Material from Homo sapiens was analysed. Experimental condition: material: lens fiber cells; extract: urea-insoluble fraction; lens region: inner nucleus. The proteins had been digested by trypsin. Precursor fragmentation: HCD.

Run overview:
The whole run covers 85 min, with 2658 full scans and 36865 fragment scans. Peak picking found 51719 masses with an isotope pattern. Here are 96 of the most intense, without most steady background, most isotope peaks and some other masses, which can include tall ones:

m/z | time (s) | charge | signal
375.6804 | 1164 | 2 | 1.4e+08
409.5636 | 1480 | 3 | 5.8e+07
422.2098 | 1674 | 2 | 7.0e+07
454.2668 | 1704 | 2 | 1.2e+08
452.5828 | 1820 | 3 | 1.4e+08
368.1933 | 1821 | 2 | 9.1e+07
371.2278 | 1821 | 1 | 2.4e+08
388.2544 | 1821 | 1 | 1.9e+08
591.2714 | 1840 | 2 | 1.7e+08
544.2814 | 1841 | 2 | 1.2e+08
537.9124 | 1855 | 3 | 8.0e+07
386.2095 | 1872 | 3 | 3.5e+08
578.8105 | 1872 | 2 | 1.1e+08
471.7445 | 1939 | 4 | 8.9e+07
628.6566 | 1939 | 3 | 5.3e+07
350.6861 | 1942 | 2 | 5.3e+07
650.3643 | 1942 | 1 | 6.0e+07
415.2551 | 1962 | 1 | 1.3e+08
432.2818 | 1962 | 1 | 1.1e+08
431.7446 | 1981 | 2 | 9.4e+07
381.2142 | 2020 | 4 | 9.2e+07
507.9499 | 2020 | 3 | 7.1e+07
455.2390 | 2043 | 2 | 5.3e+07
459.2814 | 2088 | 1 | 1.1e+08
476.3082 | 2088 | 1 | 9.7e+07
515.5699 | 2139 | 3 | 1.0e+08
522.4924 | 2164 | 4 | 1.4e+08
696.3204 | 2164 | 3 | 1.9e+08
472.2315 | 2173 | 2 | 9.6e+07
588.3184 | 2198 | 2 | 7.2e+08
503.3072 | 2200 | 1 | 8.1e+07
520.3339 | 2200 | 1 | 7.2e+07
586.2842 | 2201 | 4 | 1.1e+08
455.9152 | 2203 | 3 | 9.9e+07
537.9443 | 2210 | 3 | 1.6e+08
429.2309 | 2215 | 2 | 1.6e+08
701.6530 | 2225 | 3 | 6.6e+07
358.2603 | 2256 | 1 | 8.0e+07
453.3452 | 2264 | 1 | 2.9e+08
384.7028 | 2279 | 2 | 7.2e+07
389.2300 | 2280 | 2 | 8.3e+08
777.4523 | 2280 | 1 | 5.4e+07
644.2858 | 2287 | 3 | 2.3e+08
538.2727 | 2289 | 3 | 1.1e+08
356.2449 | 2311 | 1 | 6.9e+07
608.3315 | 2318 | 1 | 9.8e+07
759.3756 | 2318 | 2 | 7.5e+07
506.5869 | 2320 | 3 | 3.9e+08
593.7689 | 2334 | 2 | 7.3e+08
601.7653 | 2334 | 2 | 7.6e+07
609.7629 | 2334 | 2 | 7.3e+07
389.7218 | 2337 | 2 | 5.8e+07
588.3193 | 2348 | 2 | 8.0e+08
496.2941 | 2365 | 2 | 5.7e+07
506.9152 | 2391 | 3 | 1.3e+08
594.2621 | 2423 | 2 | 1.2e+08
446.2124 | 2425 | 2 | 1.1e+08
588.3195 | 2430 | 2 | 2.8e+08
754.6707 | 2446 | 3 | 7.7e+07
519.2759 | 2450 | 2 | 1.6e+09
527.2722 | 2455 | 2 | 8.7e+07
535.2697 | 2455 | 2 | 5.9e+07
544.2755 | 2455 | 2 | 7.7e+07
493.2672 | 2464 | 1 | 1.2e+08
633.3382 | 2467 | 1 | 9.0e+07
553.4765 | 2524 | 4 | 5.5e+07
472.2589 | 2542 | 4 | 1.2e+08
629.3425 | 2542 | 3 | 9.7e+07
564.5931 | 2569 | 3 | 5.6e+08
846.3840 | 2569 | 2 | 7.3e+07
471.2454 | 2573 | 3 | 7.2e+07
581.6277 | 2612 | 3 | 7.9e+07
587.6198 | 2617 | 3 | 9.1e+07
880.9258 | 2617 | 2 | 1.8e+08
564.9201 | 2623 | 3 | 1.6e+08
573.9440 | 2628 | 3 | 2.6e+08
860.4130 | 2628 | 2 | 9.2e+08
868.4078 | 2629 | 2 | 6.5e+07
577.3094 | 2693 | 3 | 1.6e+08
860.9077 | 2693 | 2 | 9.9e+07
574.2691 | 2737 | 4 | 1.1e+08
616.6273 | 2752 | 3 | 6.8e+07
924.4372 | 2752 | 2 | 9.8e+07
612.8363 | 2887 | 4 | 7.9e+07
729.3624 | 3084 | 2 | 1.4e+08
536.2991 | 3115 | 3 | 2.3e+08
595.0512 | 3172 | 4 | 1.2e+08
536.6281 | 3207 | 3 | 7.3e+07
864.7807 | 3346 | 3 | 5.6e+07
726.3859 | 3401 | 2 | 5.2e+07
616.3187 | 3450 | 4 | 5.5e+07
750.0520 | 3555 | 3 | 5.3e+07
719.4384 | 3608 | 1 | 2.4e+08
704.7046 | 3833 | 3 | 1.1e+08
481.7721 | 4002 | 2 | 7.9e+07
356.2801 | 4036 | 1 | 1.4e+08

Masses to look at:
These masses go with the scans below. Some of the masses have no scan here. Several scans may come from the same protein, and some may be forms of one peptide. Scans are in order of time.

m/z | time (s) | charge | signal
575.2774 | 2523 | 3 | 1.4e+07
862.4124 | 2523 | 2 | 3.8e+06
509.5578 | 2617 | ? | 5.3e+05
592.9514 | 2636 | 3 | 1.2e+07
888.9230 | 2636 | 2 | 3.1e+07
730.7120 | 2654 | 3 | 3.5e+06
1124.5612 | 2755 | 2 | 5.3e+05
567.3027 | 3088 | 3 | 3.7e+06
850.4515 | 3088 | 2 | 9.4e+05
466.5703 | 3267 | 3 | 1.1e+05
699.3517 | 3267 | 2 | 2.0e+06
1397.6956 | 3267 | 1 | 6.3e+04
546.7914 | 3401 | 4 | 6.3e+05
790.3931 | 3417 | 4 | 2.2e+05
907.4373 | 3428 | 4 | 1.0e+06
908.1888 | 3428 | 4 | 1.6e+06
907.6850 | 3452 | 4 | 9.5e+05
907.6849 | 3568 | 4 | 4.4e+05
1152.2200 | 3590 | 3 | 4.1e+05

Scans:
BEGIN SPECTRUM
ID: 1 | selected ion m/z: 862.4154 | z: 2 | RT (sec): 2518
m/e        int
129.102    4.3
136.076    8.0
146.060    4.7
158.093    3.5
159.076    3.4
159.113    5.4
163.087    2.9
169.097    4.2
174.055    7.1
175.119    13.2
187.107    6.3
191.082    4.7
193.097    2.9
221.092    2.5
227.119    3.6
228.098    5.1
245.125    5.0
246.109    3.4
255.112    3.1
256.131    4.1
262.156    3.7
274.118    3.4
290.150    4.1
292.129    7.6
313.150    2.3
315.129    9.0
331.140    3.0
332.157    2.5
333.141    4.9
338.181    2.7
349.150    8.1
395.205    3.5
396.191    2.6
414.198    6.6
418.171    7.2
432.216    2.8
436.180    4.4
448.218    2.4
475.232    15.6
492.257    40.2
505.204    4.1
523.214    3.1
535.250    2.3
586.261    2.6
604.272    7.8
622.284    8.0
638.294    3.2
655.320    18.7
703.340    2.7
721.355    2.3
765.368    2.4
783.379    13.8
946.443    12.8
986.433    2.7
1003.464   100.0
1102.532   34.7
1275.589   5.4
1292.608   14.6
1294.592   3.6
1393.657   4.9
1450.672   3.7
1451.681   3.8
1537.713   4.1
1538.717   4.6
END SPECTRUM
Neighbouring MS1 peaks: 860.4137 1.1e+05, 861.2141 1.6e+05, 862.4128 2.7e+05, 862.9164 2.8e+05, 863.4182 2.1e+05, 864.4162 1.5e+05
Proposed peptide: VSSGTW[+3.9949]VGYQYPGYR
Estimated probability: 90%
Identified fragments: 136.076 Y immonium; 158.093 y1-NH3+; 159.076 GT internal; 159.113 a2+; 169.097 b2-H2O+; 175.119 y1+; 187.107 b2+; 193.097 GY-CO internal; 221.092 GY internal; 228.098 SGT-H2O internal; 246.109 SGT internal; 256.131 b3-H2O+; 262.156 W[+3.9949]V-CO internal; 274.118 TW[+3.9949]-H2O internal; 290.150 W[+3.9949]V internal; 292.129 TW[+3.9949] internal; 313.150 b4-H2O+; 331.140 GTW[+3.9949]-H2O internal; 333.141 SSGT internal; 338.181 y2+; 349.150 GTW[+3.9949] internal; 395.205 y3+; 414.198 b5-H2O+; 436.180 SGTW[+3.9949] internal; 448.218 GTW[+3.9949]V internal; 475.232 y4-NH3+; 492.257 y4+; 604.272 b6-H2O+; 622.284 b6+; 638.294 y5-NH3+; 655.320 y5+; 703.340 b7-H2O+; 721.355 b7+; 783.379 y6+; 946.443 y7+; 986.433 y8-NH3+; 1003.464 y8+; 1102.532 y9+; 1275.589 y10-NH3+; 1292.608 y10+; 1393.657 y11+; 1450.672 y12+; 1451.681 y12+ iso1; 1537.713 y13+; 1538.717 y13+ iso1

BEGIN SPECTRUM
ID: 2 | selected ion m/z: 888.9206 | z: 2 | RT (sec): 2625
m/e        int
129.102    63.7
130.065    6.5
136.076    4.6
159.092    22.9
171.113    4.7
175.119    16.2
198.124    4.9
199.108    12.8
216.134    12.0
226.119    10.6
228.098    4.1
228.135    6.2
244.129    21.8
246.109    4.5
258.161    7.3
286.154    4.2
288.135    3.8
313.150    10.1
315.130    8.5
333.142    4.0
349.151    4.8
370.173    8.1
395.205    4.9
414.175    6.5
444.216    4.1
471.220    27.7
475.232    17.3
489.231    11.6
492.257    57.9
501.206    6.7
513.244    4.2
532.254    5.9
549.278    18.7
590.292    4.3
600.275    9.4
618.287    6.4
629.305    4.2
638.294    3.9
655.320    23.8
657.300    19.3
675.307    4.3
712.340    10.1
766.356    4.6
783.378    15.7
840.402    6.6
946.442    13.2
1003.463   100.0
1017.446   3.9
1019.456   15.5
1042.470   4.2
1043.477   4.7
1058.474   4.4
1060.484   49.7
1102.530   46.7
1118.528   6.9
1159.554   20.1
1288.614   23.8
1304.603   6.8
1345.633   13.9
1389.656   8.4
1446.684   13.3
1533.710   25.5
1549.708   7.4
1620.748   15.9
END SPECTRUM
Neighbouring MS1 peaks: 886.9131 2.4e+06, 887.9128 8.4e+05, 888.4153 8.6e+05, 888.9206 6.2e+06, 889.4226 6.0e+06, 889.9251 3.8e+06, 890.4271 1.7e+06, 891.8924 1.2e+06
Compared with scan 1, the neutral mass is about 53.01 Da heavier. The peaks in common include scan 1's y1+, y3+, y4+, y5+, y6+, y7+, y8+ and y9+. Moved by the same mass: scan 1's b6+ to 675.307, y11+ to 1446.684 (y12+ here).
Proposed peptide: [+57.0215]-VSSGTWVGYQYPGYR
Estimated probability: 85%
Alternative assignments: something else (15%)
Identified fragments: 129.102 a1+; 136.076 Y immonium; 159.092 W immonium; 175.119 y1+; 216.134 a2+; 226.119 b2-H2O+; 228.098 SGT-H2O internal; 244.129 b2+; 246.109 SGT internal; 258.161 WV-CO internal; 286.154 WV internal; 288.135 TW internal; 313.150 b3-H2O+; 333.142 SSGT internal; 349.151 GYQ internal; 370.173 b4-H2O+; 395.205 y3+; 471.220 b5-H2O+; 475.232 y4-NH3+; 489.231 b5+; 492.257 y4+; 638.294 y5-NH3+; 655.320 y5+; 657.300 b6-H2O+; 675.307 b6+; 766.356 y6-NH3+; 783.378 y6+; 946.442 y7+; 1003.463 y8+; 1102.530 y9+; 1288.614 y10+; 1389.656 y11+; 1446.684 y12+; 1533.710 y13+; 1620.748 y14+

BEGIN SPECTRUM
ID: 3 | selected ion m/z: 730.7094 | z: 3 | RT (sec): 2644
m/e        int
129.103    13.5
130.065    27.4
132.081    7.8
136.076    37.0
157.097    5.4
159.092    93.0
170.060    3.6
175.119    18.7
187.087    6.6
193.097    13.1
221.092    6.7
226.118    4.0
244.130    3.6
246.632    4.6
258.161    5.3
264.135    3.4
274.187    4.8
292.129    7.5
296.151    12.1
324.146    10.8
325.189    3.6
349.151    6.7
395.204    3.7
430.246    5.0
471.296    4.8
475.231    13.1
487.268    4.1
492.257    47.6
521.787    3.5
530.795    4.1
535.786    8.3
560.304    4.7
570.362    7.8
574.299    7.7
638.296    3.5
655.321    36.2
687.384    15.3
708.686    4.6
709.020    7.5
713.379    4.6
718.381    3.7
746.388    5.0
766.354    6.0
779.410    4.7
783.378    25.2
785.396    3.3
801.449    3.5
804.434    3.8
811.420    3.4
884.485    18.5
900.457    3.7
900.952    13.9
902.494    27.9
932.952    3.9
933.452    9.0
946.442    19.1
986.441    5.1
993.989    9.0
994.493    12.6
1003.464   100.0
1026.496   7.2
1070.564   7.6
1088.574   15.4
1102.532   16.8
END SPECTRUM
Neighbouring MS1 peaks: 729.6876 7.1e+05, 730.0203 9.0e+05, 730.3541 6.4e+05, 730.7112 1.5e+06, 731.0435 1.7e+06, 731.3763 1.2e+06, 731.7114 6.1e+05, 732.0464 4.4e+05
Relative to scan 2, the neutral mass is about 413.28 Da heavier. Recurring here: that scan's y1+, y3+, y4+, y5+, y6+, y7+, y8+ and y9+. Moved by the same mass: that scan's b5+ to 902.494 (b10+ here), b6+ to 1088.574 (b11+ here).
Proposed peptide: VGSVKVSSGTWVGYQYPGYR
Estimated probability: 99%
Identified fragments: 129.103 a2+; 136.076 Y immonium; 157.097 b2+; 159.092 W immonium; 175.119 y1+; 193.097 GY-CO internal; 221.092 GY internal; 226.118 b3-H2O+; 244.130 b3+; 246.632 y4++; 264.135 YQ-CO internal; 292.129 YQ internal; 325.189 b4-H2O+; 349.151 GYQ internal; 395.204 y3+; 471.296 b5+; 475.231 y4-NH3+; 492.257 y4+; 535.786 b11-H2O++; 570.362 b6+; 638.296 y5-NH3+; 655.321 y5+; 766.354 y6-NH3+; 783.378 y6+; 801.449 b9+; 884.485 b10-H2O+; 902.494 b10+; 946.442 y7+; 986.441 y8-NH3+; 1003.464 y8+; 1070.564 b11-H2O+; 1088.574 b11+; 1102.532 y9+

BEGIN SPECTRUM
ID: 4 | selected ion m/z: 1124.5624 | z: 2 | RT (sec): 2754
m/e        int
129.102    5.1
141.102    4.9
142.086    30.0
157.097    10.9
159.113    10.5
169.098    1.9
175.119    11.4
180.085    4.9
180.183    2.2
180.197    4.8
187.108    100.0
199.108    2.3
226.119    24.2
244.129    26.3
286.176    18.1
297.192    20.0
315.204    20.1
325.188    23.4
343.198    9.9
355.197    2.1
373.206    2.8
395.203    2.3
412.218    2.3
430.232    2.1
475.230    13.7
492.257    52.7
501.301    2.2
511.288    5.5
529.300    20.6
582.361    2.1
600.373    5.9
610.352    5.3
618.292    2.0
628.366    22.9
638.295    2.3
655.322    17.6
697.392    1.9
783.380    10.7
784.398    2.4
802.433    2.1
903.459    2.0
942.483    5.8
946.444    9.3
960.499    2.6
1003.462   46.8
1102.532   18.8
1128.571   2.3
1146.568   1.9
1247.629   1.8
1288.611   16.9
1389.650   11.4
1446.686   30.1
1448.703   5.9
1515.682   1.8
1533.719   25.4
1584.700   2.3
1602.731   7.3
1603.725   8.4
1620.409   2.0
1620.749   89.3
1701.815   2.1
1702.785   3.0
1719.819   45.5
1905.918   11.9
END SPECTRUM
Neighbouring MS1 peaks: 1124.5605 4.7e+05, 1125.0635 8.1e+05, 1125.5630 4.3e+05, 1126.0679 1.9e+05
Against scan 3, the neutral mass is about 58.00 Da heavier. The peaks in common include scan 3's y1+, y3+, y4+, y5+, y6+, y7+, y8+ and y9+. Shifted by that mass: scan 3's b5+ to 529.300, b6+ to 628.366, b10+ to 960.499, b11+ to 1146.568.
Proposed peptide: VGSVK[+58.0055]VSSGTWVGYQYPGYR
Estimated probability: 75%
Alternative assignments: something else (25%)
Identified fragments: 129.102 a2+; 157.097 b2+; 159.113 SV-CO internal; 169.098 SV-H2O internal; 175.119 y1+; 187.108 SV internal; 226.119 b3-H2O+; 244.129 b3+; 286.176 VK[+58.0055] internal; 315.204 a4+; 325.188 b4-H2O+; 343.198 b4+; 355.197 SVK[+58.0055]-H2O internal; 373.206 SVK[+58.0055] internal; 395.203 y3+; 430.232 GSVK[+58.0055] internal; 475.230 y4-NH3+; 492.257 y4+; 501.301 a5+; 511.288 b5-H2O+; 529.300 b5+; 600.373 a6+; 610.352 b6-H2O+; 628.366 b6+; 638.295 y5-NH3+; 655.322 y5+; 697.392 b7-H2O+; 783.380 y6+; 802.433 b8+; 942.483 b10-H2O+; 946.444 y7+; 960.499 b10+; 1003.462 y8+; 1102.532 y9+; 1128.571 b11-H2O+; 1146.568 b11+; 1288.611 y10+; 1389.650 y11+; 1446.686 y12+; 1448.703 b14-NH3+; 1533.719 y13+; 1602.731 y14-H2O+; 1603.725 y14-NH3+; 1620.749 y14+; 1701.815 y15-H2O+; 1702.785 y15-NH3+; 1719.819 y15+; 1905.918 y16+

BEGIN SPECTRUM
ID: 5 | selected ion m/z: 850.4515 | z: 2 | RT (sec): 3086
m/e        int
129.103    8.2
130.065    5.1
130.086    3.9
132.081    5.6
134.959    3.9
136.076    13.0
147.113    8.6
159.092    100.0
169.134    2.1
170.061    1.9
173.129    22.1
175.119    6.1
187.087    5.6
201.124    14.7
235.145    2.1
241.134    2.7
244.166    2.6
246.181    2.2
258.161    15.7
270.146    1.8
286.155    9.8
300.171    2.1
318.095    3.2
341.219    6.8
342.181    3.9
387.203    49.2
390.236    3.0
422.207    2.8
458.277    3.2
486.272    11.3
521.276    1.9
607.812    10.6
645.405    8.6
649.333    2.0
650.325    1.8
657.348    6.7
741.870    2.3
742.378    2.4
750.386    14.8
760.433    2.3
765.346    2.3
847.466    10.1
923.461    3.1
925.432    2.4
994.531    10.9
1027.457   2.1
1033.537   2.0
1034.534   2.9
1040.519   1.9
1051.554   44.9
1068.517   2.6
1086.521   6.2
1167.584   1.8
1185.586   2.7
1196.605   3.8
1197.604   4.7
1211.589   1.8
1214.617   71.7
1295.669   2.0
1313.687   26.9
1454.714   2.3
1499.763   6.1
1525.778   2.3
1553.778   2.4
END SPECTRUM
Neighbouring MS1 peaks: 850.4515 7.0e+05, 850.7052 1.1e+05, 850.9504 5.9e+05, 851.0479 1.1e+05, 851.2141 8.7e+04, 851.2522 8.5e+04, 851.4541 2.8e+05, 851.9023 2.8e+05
Proposed peptide: SLWVYGFSDRVGSVK
Estimated probability: 99%
Identified fragments: 129.103 y1-H2O+; 130.086 y1-NH3+; 136.076 Y immonium; 147.113 y1+; 159.092 W immonium; 173.129 a2+; 201.124 b2+; 246.181 y2+; 258.161 WV-CO internal; 286.155 WV internal; 300.171 LW internal; 387.203 b3+; 390.236 y4+; 458.277 a4+; 486.272 b4+; 607.812 y11++; 645.405 y6+; 649.333 b5+; 657.348 y12++; 741.870 y13-NH3++; 742.378 y13-NH3++ iso1; 750.386 y13++; 760.433 y7+; 847.466 y8+; 994.531 y9+; 1033.537 y10-H2O+; 1034.534 y10-NH3+; 1051.554 y10+; 1196.605 y11-H2O+; 1197.604 y11-H2O+ iso1; 1211.589 b10+; 1214.617 y11+; 1295.669 y12-H2O+; 1313.687 y12+; 1454.714 b13+; 1499.763 y13+; 1525.778 a14+; 1553.778 b14+

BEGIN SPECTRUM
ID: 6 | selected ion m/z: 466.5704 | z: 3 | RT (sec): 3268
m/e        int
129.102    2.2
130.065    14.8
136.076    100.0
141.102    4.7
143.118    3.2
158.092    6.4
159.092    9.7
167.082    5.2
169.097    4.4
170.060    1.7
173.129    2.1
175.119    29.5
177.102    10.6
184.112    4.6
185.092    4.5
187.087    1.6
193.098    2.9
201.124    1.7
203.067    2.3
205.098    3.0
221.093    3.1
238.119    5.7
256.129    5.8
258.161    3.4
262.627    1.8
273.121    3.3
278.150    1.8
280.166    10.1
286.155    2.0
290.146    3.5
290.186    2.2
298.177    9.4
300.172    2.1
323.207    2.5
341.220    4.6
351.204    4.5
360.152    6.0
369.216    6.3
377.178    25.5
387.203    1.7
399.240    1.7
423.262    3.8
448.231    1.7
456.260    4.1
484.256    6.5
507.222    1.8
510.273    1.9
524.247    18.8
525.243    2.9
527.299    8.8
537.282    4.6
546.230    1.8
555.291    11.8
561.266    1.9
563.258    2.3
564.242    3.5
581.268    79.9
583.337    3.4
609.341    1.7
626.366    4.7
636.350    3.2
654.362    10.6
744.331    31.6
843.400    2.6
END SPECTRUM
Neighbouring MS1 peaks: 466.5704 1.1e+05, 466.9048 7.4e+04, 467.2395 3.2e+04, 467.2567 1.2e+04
Proposed peptide: APSLWVYGFSDR
Estimated probability: 99%
Identified fragments: 136.076 Y immonium; 141.102 a2+; 158.092 y1-NH3+; 159.092 W immonium; 167.082 PS-H2O internal; 169.097 b2+; 173.129 SL-CO internal; 175.119 y1+; 177.102 GF-CO internal; 185.092 PS internal; 193.098 YG-CO internal; 201.124 SL internal; 203.067 SD internal; 205.098 GF internal; 221.093 YG internal; 238.119 b3-H2O+; 256.129 b3+; 258.161 WV-CO internal; 262.627 y4++; 273.121 y2-NH3+; 280.166 PSL-H2O internal; 286.155 WV internal; 290.146 y2+; 298.177 PSL internal; 300.172 LW internal; 341.220 a4+; 351.204 b4-H2O+; 360.152 y3-NH3+; 369.216 b4+; 377.178 y3+; 387.203 SLW internal; 399.240 LWV internal; 484.256 PSLW internal; 507.222 y4-NH3+; 524.247 y4+; 527.299 a5+; 537.282 b5-H2O+; 555.291 b5+; 563.258 y5-H2O+; 564.242 y5-NH3+; 581.268 y5+; 626.366 a6+; 636.350 b6-H2O+; 654.362 b6+; 744.331 y6+; 843.400 y7+

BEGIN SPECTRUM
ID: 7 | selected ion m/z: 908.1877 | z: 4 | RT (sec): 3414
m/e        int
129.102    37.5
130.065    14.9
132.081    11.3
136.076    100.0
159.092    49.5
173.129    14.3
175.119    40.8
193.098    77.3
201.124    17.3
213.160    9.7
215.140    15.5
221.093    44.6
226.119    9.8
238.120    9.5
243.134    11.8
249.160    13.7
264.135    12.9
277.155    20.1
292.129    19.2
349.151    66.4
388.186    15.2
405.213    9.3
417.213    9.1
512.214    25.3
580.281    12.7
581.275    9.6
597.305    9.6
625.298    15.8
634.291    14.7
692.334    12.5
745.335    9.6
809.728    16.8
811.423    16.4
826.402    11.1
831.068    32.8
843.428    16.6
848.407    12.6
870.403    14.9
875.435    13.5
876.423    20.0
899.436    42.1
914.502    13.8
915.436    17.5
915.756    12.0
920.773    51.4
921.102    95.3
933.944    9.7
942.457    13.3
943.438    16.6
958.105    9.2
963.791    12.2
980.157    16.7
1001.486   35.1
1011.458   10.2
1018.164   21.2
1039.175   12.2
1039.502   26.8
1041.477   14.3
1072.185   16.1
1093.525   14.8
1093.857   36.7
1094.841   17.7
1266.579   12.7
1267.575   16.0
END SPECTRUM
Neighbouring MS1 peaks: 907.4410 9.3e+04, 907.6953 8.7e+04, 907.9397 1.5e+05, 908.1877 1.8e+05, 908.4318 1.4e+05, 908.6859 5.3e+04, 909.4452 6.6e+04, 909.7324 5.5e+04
Proposed peptide: GYQYLLEPGDFRHW[+3.9949]NEWGAFQPQM[+15.9949]QSLRR
Estimated probability: 15%
Alternative assignments: GYQYLLEP[+15.9949]GDFRHW[+3.9949]NEWGAFQPQMQSLRR (10%); something else (75%)
Localization is not certain.
Identified fragments for the leading candidate: 136.076 Y immonium; 159.092 W immonium; 175.119 y1+; 193.098 a2+; 221.093 b2+; 349.151 b3+; 405.213 QYL internal; 512.214 b4+; 597.305 a5+; 625.298 b5+; 843.428 y14-CH4SO++; 875.435 y14++; 1266.579 b11-NH3+; 1267.575 b11-NH3+ iso1

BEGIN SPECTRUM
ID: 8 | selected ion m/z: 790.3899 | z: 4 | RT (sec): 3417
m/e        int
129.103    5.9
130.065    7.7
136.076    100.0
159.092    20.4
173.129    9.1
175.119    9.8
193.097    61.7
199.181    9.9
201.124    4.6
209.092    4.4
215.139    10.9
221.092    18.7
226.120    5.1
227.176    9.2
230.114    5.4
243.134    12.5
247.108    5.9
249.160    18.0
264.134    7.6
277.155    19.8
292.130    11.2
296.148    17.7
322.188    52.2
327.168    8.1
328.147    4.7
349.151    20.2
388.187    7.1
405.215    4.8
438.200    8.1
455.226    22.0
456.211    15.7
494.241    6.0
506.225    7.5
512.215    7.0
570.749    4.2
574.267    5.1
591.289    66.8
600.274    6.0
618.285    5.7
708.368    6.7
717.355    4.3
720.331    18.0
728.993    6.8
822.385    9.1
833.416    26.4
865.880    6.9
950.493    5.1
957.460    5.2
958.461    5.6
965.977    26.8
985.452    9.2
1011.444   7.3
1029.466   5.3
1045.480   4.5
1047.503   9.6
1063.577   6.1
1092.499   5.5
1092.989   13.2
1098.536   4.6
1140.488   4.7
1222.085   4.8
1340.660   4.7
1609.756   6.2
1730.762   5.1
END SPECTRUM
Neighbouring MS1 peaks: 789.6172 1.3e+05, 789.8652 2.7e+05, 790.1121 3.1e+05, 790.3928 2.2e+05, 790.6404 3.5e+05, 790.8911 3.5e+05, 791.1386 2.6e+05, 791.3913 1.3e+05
Proposed peptide: VSSGTWVGYQYPGYRGYQYLLEPGDFR
Estimated probability: 90%
Identified fragments: 136.076 Y immonium; 159.092 W immonium; 175.119 y1+; 193.097 GY-CO internal; 199.181 LL-CO internal; 215.139 LE-CO internal; 221.092 GY internal; 227.176 LL internal; 243.134 LE internal; 249.160 YL-CO internal; 264.134 YQ-CO internal; 277.155 YL internal; 292.130 YQ internal; 296.148 y5++; 322.188 y2+; 349.151 GYQ internal; 405.215 QYL internal; 494.241 y4+; 512.215 GYQY internal; 574.267 y5-NH3+; 591.289 y5+; 600.274 b6-H2O+; 618.285 b6+; 717.355 b7+; 720.331 y6+; 833.416 y7+; 957.460 y16-NH3++; 965.977 y16++; 1047.503 y17++

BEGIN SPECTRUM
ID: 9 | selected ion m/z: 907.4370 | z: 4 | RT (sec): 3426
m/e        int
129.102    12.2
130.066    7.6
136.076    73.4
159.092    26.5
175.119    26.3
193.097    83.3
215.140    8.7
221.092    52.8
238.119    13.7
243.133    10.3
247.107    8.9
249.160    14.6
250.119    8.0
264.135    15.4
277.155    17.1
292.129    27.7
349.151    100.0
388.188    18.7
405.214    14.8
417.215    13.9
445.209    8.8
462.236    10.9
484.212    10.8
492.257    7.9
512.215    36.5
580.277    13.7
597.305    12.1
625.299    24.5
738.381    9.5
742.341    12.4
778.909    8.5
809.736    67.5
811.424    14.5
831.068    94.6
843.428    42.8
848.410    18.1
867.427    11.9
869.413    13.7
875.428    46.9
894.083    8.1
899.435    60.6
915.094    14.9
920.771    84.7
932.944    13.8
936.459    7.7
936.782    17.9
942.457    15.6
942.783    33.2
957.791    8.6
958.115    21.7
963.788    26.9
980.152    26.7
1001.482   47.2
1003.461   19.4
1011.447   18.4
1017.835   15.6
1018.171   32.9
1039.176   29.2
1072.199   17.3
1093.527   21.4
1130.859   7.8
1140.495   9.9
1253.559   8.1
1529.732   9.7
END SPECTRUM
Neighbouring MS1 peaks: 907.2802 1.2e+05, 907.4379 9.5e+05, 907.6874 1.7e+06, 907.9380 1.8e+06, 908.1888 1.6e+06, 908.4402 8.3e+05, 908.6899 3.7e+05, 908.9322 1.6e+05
Proposed peptide: GYQYLLEPGDFRHWN[+0.9840]EWGAFQPQM[+15.9949]QSLRR
Estimated probability: 50%
Alternative assignments: GYQYLLEPGDFRHWN[+0.9840]EWGAFQP[+15.9949]QMQSLRR (10%); GYQYLLEPGDFRHWN[+0.9840]EW[+15.9949]GAFQPQMQSLRR (10%); GYQYLLEPGDFRHWNEWGAFQPQ[+0.9840]M[+15.9949]QSLRR (5%); something else (25%)
Localization is not certain.
Identified fragments for the leading candidate: 136.076 Y immonium; 159.092 W immonium; 175.119 y1+; 193.097 a2+; 215.140 LE-CO internal; 221.092 b2+; 243.133 LE internal; 249.160 YL-CO internal; 264.135 YQ-CO internal; 277.155 YL internal; 292.129 YQ internal; 349.151 b3+; 405.214 QYL internal; 512.215 b4+; 597.305 a5+; 625.299 b5+; 738.381 b6+; 831.068 y19+++; 843.428 y14-CH4SO++; 867.427 b7+; 869.413 y20+++; 875.428 y14++; 920.771 y22+++; 932.944 y15++; 963.788 y23+++; 1001.482 y24+++; 1039.176 y25+++; 1093.527 y26+++

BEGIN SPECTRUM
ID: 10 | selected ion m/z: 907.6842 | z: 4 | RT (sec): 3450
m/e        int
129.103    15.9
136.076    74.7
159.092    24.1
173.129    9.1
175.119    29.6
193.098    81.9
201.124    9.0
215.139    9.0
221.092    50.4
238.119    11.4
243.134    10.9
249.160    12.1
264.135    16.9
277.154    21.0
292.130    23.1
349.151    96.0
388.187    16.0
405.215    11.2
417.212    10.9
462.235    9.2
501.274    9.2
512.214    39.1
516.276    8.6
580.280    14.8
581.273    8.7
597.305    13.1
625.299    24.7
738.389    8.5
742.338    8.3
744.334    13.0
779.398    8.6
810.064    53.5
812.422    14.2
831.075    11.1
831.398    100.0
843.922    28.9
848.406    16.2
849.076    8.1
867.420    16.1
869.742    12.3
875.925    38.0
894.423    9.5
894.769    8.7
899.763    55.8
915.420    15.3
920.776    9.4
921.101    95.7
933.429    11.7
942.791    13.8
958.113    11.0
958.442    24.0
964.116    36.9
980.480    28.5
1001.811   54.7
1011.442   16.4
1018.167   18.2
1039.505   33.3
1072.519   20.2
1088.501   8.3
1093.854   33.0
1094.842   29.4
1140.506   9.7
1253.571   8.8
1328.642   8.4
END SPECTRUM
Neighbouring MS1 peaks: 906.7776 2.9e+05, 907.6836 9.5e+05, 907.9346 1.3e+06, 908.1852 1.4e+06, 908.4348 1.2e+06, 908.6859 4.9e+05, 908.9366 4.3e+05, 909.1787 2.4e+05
Proposed peptide: GYQYLLEPGDFRHWN[+0.9840]EWGAFQ[+0.9840]PQM[+15.9949]QSLRR
Estimated probability: 55%
Alternative assignments: GYQYLLEPGDFRHWN[+0.9840]EWGAFQ[+0.9840]P[+15.9949]QMQSLRR (10%); GYQYLLEPGDFRHWNEWGAFQ[+0.9840]PQM[+15.9949]QSLRR selected as M+1 (10%); GYQYLLEPGDFRHWN[+0.9840]EWGAFQPQ[+0.9840]M[+15.9949]QSLRR (5%); something else (20%)
Identified fragments for the leading candidate: 136.076 Y immonium; 159.092 W immonium; 173.129 SL-CO internal; 175.119 y1+; 193.098 a2+; 201.124 SL internal; 215.139 LE-CO internal; 221.092 b2+; 243.134 LE internal; 249.160 YL-CO internal; 264.135 YQ-CO internal; 277.154 YL internal; 292.130 YQ internal; 349.151 b3+; 405.215 QYL internal; 512.214 b4+; 516.276 y8++; 597.305 a5+; 625.299 b5+; 738.389 b6+; 831.398 y19+++; 843.922 y14-CH4SO++; 867.420 b7+; 869.742 y20+++; 875.925 y14++; 921.101 y22+++; 933.429 y15++; 964.116 y23+++; 1001.811 y24+++; 1039.505 y25+++; 1088.501 b17-NH3++; 1093.854 y26+++

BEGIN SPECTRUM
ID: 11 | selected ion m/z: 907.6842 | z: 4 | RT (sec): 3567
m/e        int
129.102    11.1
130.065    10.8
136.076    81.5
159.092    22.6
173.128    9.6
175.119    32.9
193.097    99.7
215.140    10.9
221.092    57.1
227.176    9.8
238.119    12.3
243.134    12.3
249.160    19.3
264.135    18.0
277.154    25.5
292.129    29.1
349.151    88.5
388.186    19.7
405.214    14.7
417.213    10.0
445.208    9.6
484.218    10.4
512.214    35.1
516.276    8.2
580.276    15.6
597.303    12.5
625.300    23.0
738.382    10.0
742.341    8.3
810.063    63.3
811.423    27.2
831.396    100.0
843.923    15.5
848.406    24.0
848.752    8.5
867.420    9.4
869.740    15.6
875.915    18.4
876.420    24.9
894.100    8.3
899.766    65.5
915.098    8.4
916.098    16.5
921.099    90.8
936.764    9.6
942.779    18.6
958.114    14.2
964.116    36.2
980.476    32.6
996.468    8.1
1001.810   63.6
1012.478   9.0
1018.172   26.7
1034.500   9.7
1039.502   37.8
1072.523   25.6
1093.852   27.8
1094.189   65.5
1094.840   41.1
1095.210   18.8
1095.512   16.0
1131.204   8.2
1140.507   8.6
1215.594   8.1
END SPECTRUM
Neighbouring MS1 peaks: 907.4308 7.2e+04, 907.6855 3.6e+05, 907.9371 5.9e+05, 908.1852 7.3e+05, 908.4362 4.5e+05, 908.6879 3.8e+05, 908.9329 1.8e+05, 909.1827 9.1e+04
Proposed peptide: GYQYLLEPGDFRHWNEWGAFQ[+0.9840]PQM[+15.9949]QSLRR selected as M+1
Estimated probability: 60%
Alternative assignments: GYQYLLEPGDFRHWN[+0.9840]EWGAFQ[+0.9840]PQM[+15.9949]QSLRR (15%); GYQYLLEPGDFRHWNEWGAFQPQ[+0.9840]M[+15.9949]QSLRR selected as M+1 (5%); something else (20%)
Identified fragments for the leading candidate: 136.076 Y immonium; 159.092 W immonium; 175.119 y1+; 193.097 a2+; 221.092 b2+; 349.151 b3+; 405.214 QYL internal; 445.208 AFQ[+0.9840]P internal; 484.218 a4+; 512.214 b4+; 516.276 y8++; 597.303 a5+; 625.300 b5+; 738.382 b6+; 843.923 y14-CH4SO++; 867.420 b7+; 875.915 y14++; 876.420 y14++ iso1

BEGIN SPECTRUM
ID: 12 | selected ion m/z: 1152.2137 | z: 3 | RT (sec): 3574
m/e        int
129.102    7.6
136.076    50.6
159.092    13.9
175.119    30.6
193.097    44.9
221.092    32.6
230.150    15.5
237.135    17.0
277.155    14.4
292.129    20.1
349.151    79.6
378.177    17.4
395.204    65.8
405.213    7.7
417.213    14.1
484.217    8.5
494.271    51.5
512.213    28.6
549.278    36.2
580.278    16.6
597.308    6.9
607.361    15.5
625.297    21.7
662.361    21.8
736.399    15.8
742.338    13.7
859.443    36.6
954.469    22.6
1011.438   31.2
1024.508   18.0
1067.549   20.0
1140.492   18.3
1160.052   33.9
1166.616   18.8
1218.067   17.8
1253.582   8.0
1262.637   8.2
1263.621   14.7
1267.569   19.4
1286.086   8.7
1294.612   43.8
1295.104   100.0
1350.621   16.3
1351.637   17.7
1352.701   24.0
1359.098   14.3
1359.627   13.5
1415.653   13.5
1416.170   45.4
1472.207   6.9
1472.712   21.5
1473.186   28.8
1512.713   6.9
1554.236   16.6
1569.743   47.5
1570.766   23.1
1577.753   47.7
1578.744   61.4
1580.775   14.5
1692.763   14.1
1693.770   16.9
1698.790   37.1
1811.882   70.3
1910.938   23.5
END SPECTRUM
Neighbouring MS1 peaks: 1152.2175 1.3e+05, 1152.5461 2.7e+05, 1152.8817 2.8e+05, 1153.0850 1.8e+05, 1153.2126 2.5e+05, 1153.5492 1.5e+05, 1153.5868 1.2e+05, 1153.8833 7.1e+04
Proposed peptide: GYQYLLEPGDFRHWN[+0.9840]EWGAFQPQMQSLR
Estimated probability: 50%
Alternative assignments: GYQYLLEPGDFRHWNEWGAFQ[+0.9840]PQMQSLR (35%); something else (15%)
Localization is not certain.
Identified fragments for the leading candidate: 136.076 Y immonium; 159.092 W immonium; 175.119 y1+; 193.097 a2+; 221.092 b2+; 349.151 b3+; 405.213 QYL internal; 484.217 a4+; 512.213 b4+; 625.297 b5+; 859.443 y7+; 1160.052 y18++; 1262.637 y11+; 1286.086 y21-NH3++; 1294.612 y21++; 1295.104 y21++ iso1; 1350.621 y22-NH3++; 1359.098 y22++; 1415.653 y23++; 1472.207 y24++; 1472.712 y24++ iso1; 1577.753 y13+; 1578.744 y13+ iso1; 1692.763 y14+; 1693.770 y14+ iso1

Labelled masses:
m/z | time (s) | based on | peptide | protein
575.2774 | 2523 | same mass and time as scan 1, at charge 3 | VSSGTW[+3.9949]VGYQYPGYR | CRYBB1
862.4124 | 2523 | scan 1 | VSSGTW[+3.9949]VGYQYPGYR | CRYBB1
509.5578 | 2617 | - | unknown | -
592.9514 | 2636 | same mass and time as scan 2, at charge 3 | [+57.0215]-VSSGTWVGYQYPGYR | CRYBB1
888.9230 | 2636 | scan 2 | [+57.0215]-VSSGTWVGYQYPGYR | CRYBB1
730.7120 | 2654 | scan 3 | VGSVKVSSGTWVGYQYPGYR | CRYBB1
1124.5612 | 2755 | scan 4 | VGSVK[+58.0055]VSSGTWVGYQYPGYR (uncertain) | CRYBB1, if the peptide is right
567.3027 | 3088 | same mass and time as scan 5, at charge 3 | SLWVYGFSDRVGSVK | CRYBB1
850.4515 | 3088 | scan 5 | SLWVYGFSDRVGSVK | CRYBB1
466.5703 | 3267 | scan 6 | APSLWVYGFSDR | CRYBB1
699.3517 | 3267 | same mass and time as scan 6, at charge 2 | APSLWVYGFSDR | CRYBB1
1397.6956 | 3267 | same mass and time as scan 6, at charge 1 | APSLWVYGFSDR | CRYBB1
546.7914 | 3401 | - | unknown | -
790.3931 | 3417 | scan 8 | VSSGTWVGYQYPGYRGYQYLLEPGDFR | CRYBB1
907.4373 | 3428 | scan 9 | GYQYLLEPGDFRHWN[+0.9840]EWGAFQPQM[+15.9949]QSLRR (uncertain) | CRYBB1, if the peptide is right
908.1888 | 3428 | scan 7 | GYQYLLEPGDFRHW[+3.9949]NEWGAFQPQM[+15.9949]QSLRR (only a guess) | CRYBB1, if the peptide is right
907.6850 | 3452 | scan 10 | GYQYLLEPGDFRHWN[+0.9840]EWGAFQ[+0.9840]PQM[+15.9949]QSLRR (uncertain) | CRYBB1, if the peptide is right
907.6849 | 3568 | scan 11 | GYQYLLEPGDFRHWNEWGAFQ[+0.9840]PQM[+15.9949]QSLRR selected as M+1 (modification uncertain) | CRYBB1
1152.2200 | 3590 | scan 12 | GYQYLLEPGDFRHWN[+0.9840]EWGAFQPQMQSLR (site uncertain) | CRYBB1

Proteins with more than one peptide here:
- Scans 1, 2, 3, 5, 6, 8, 11 and 12: 7 peptides of Beta-crystallin B1 (CRYBB1, P53674). These scans cover residues 171-231 of its 252 residues. Scans 4, 7, 9 and 10 may belong here too.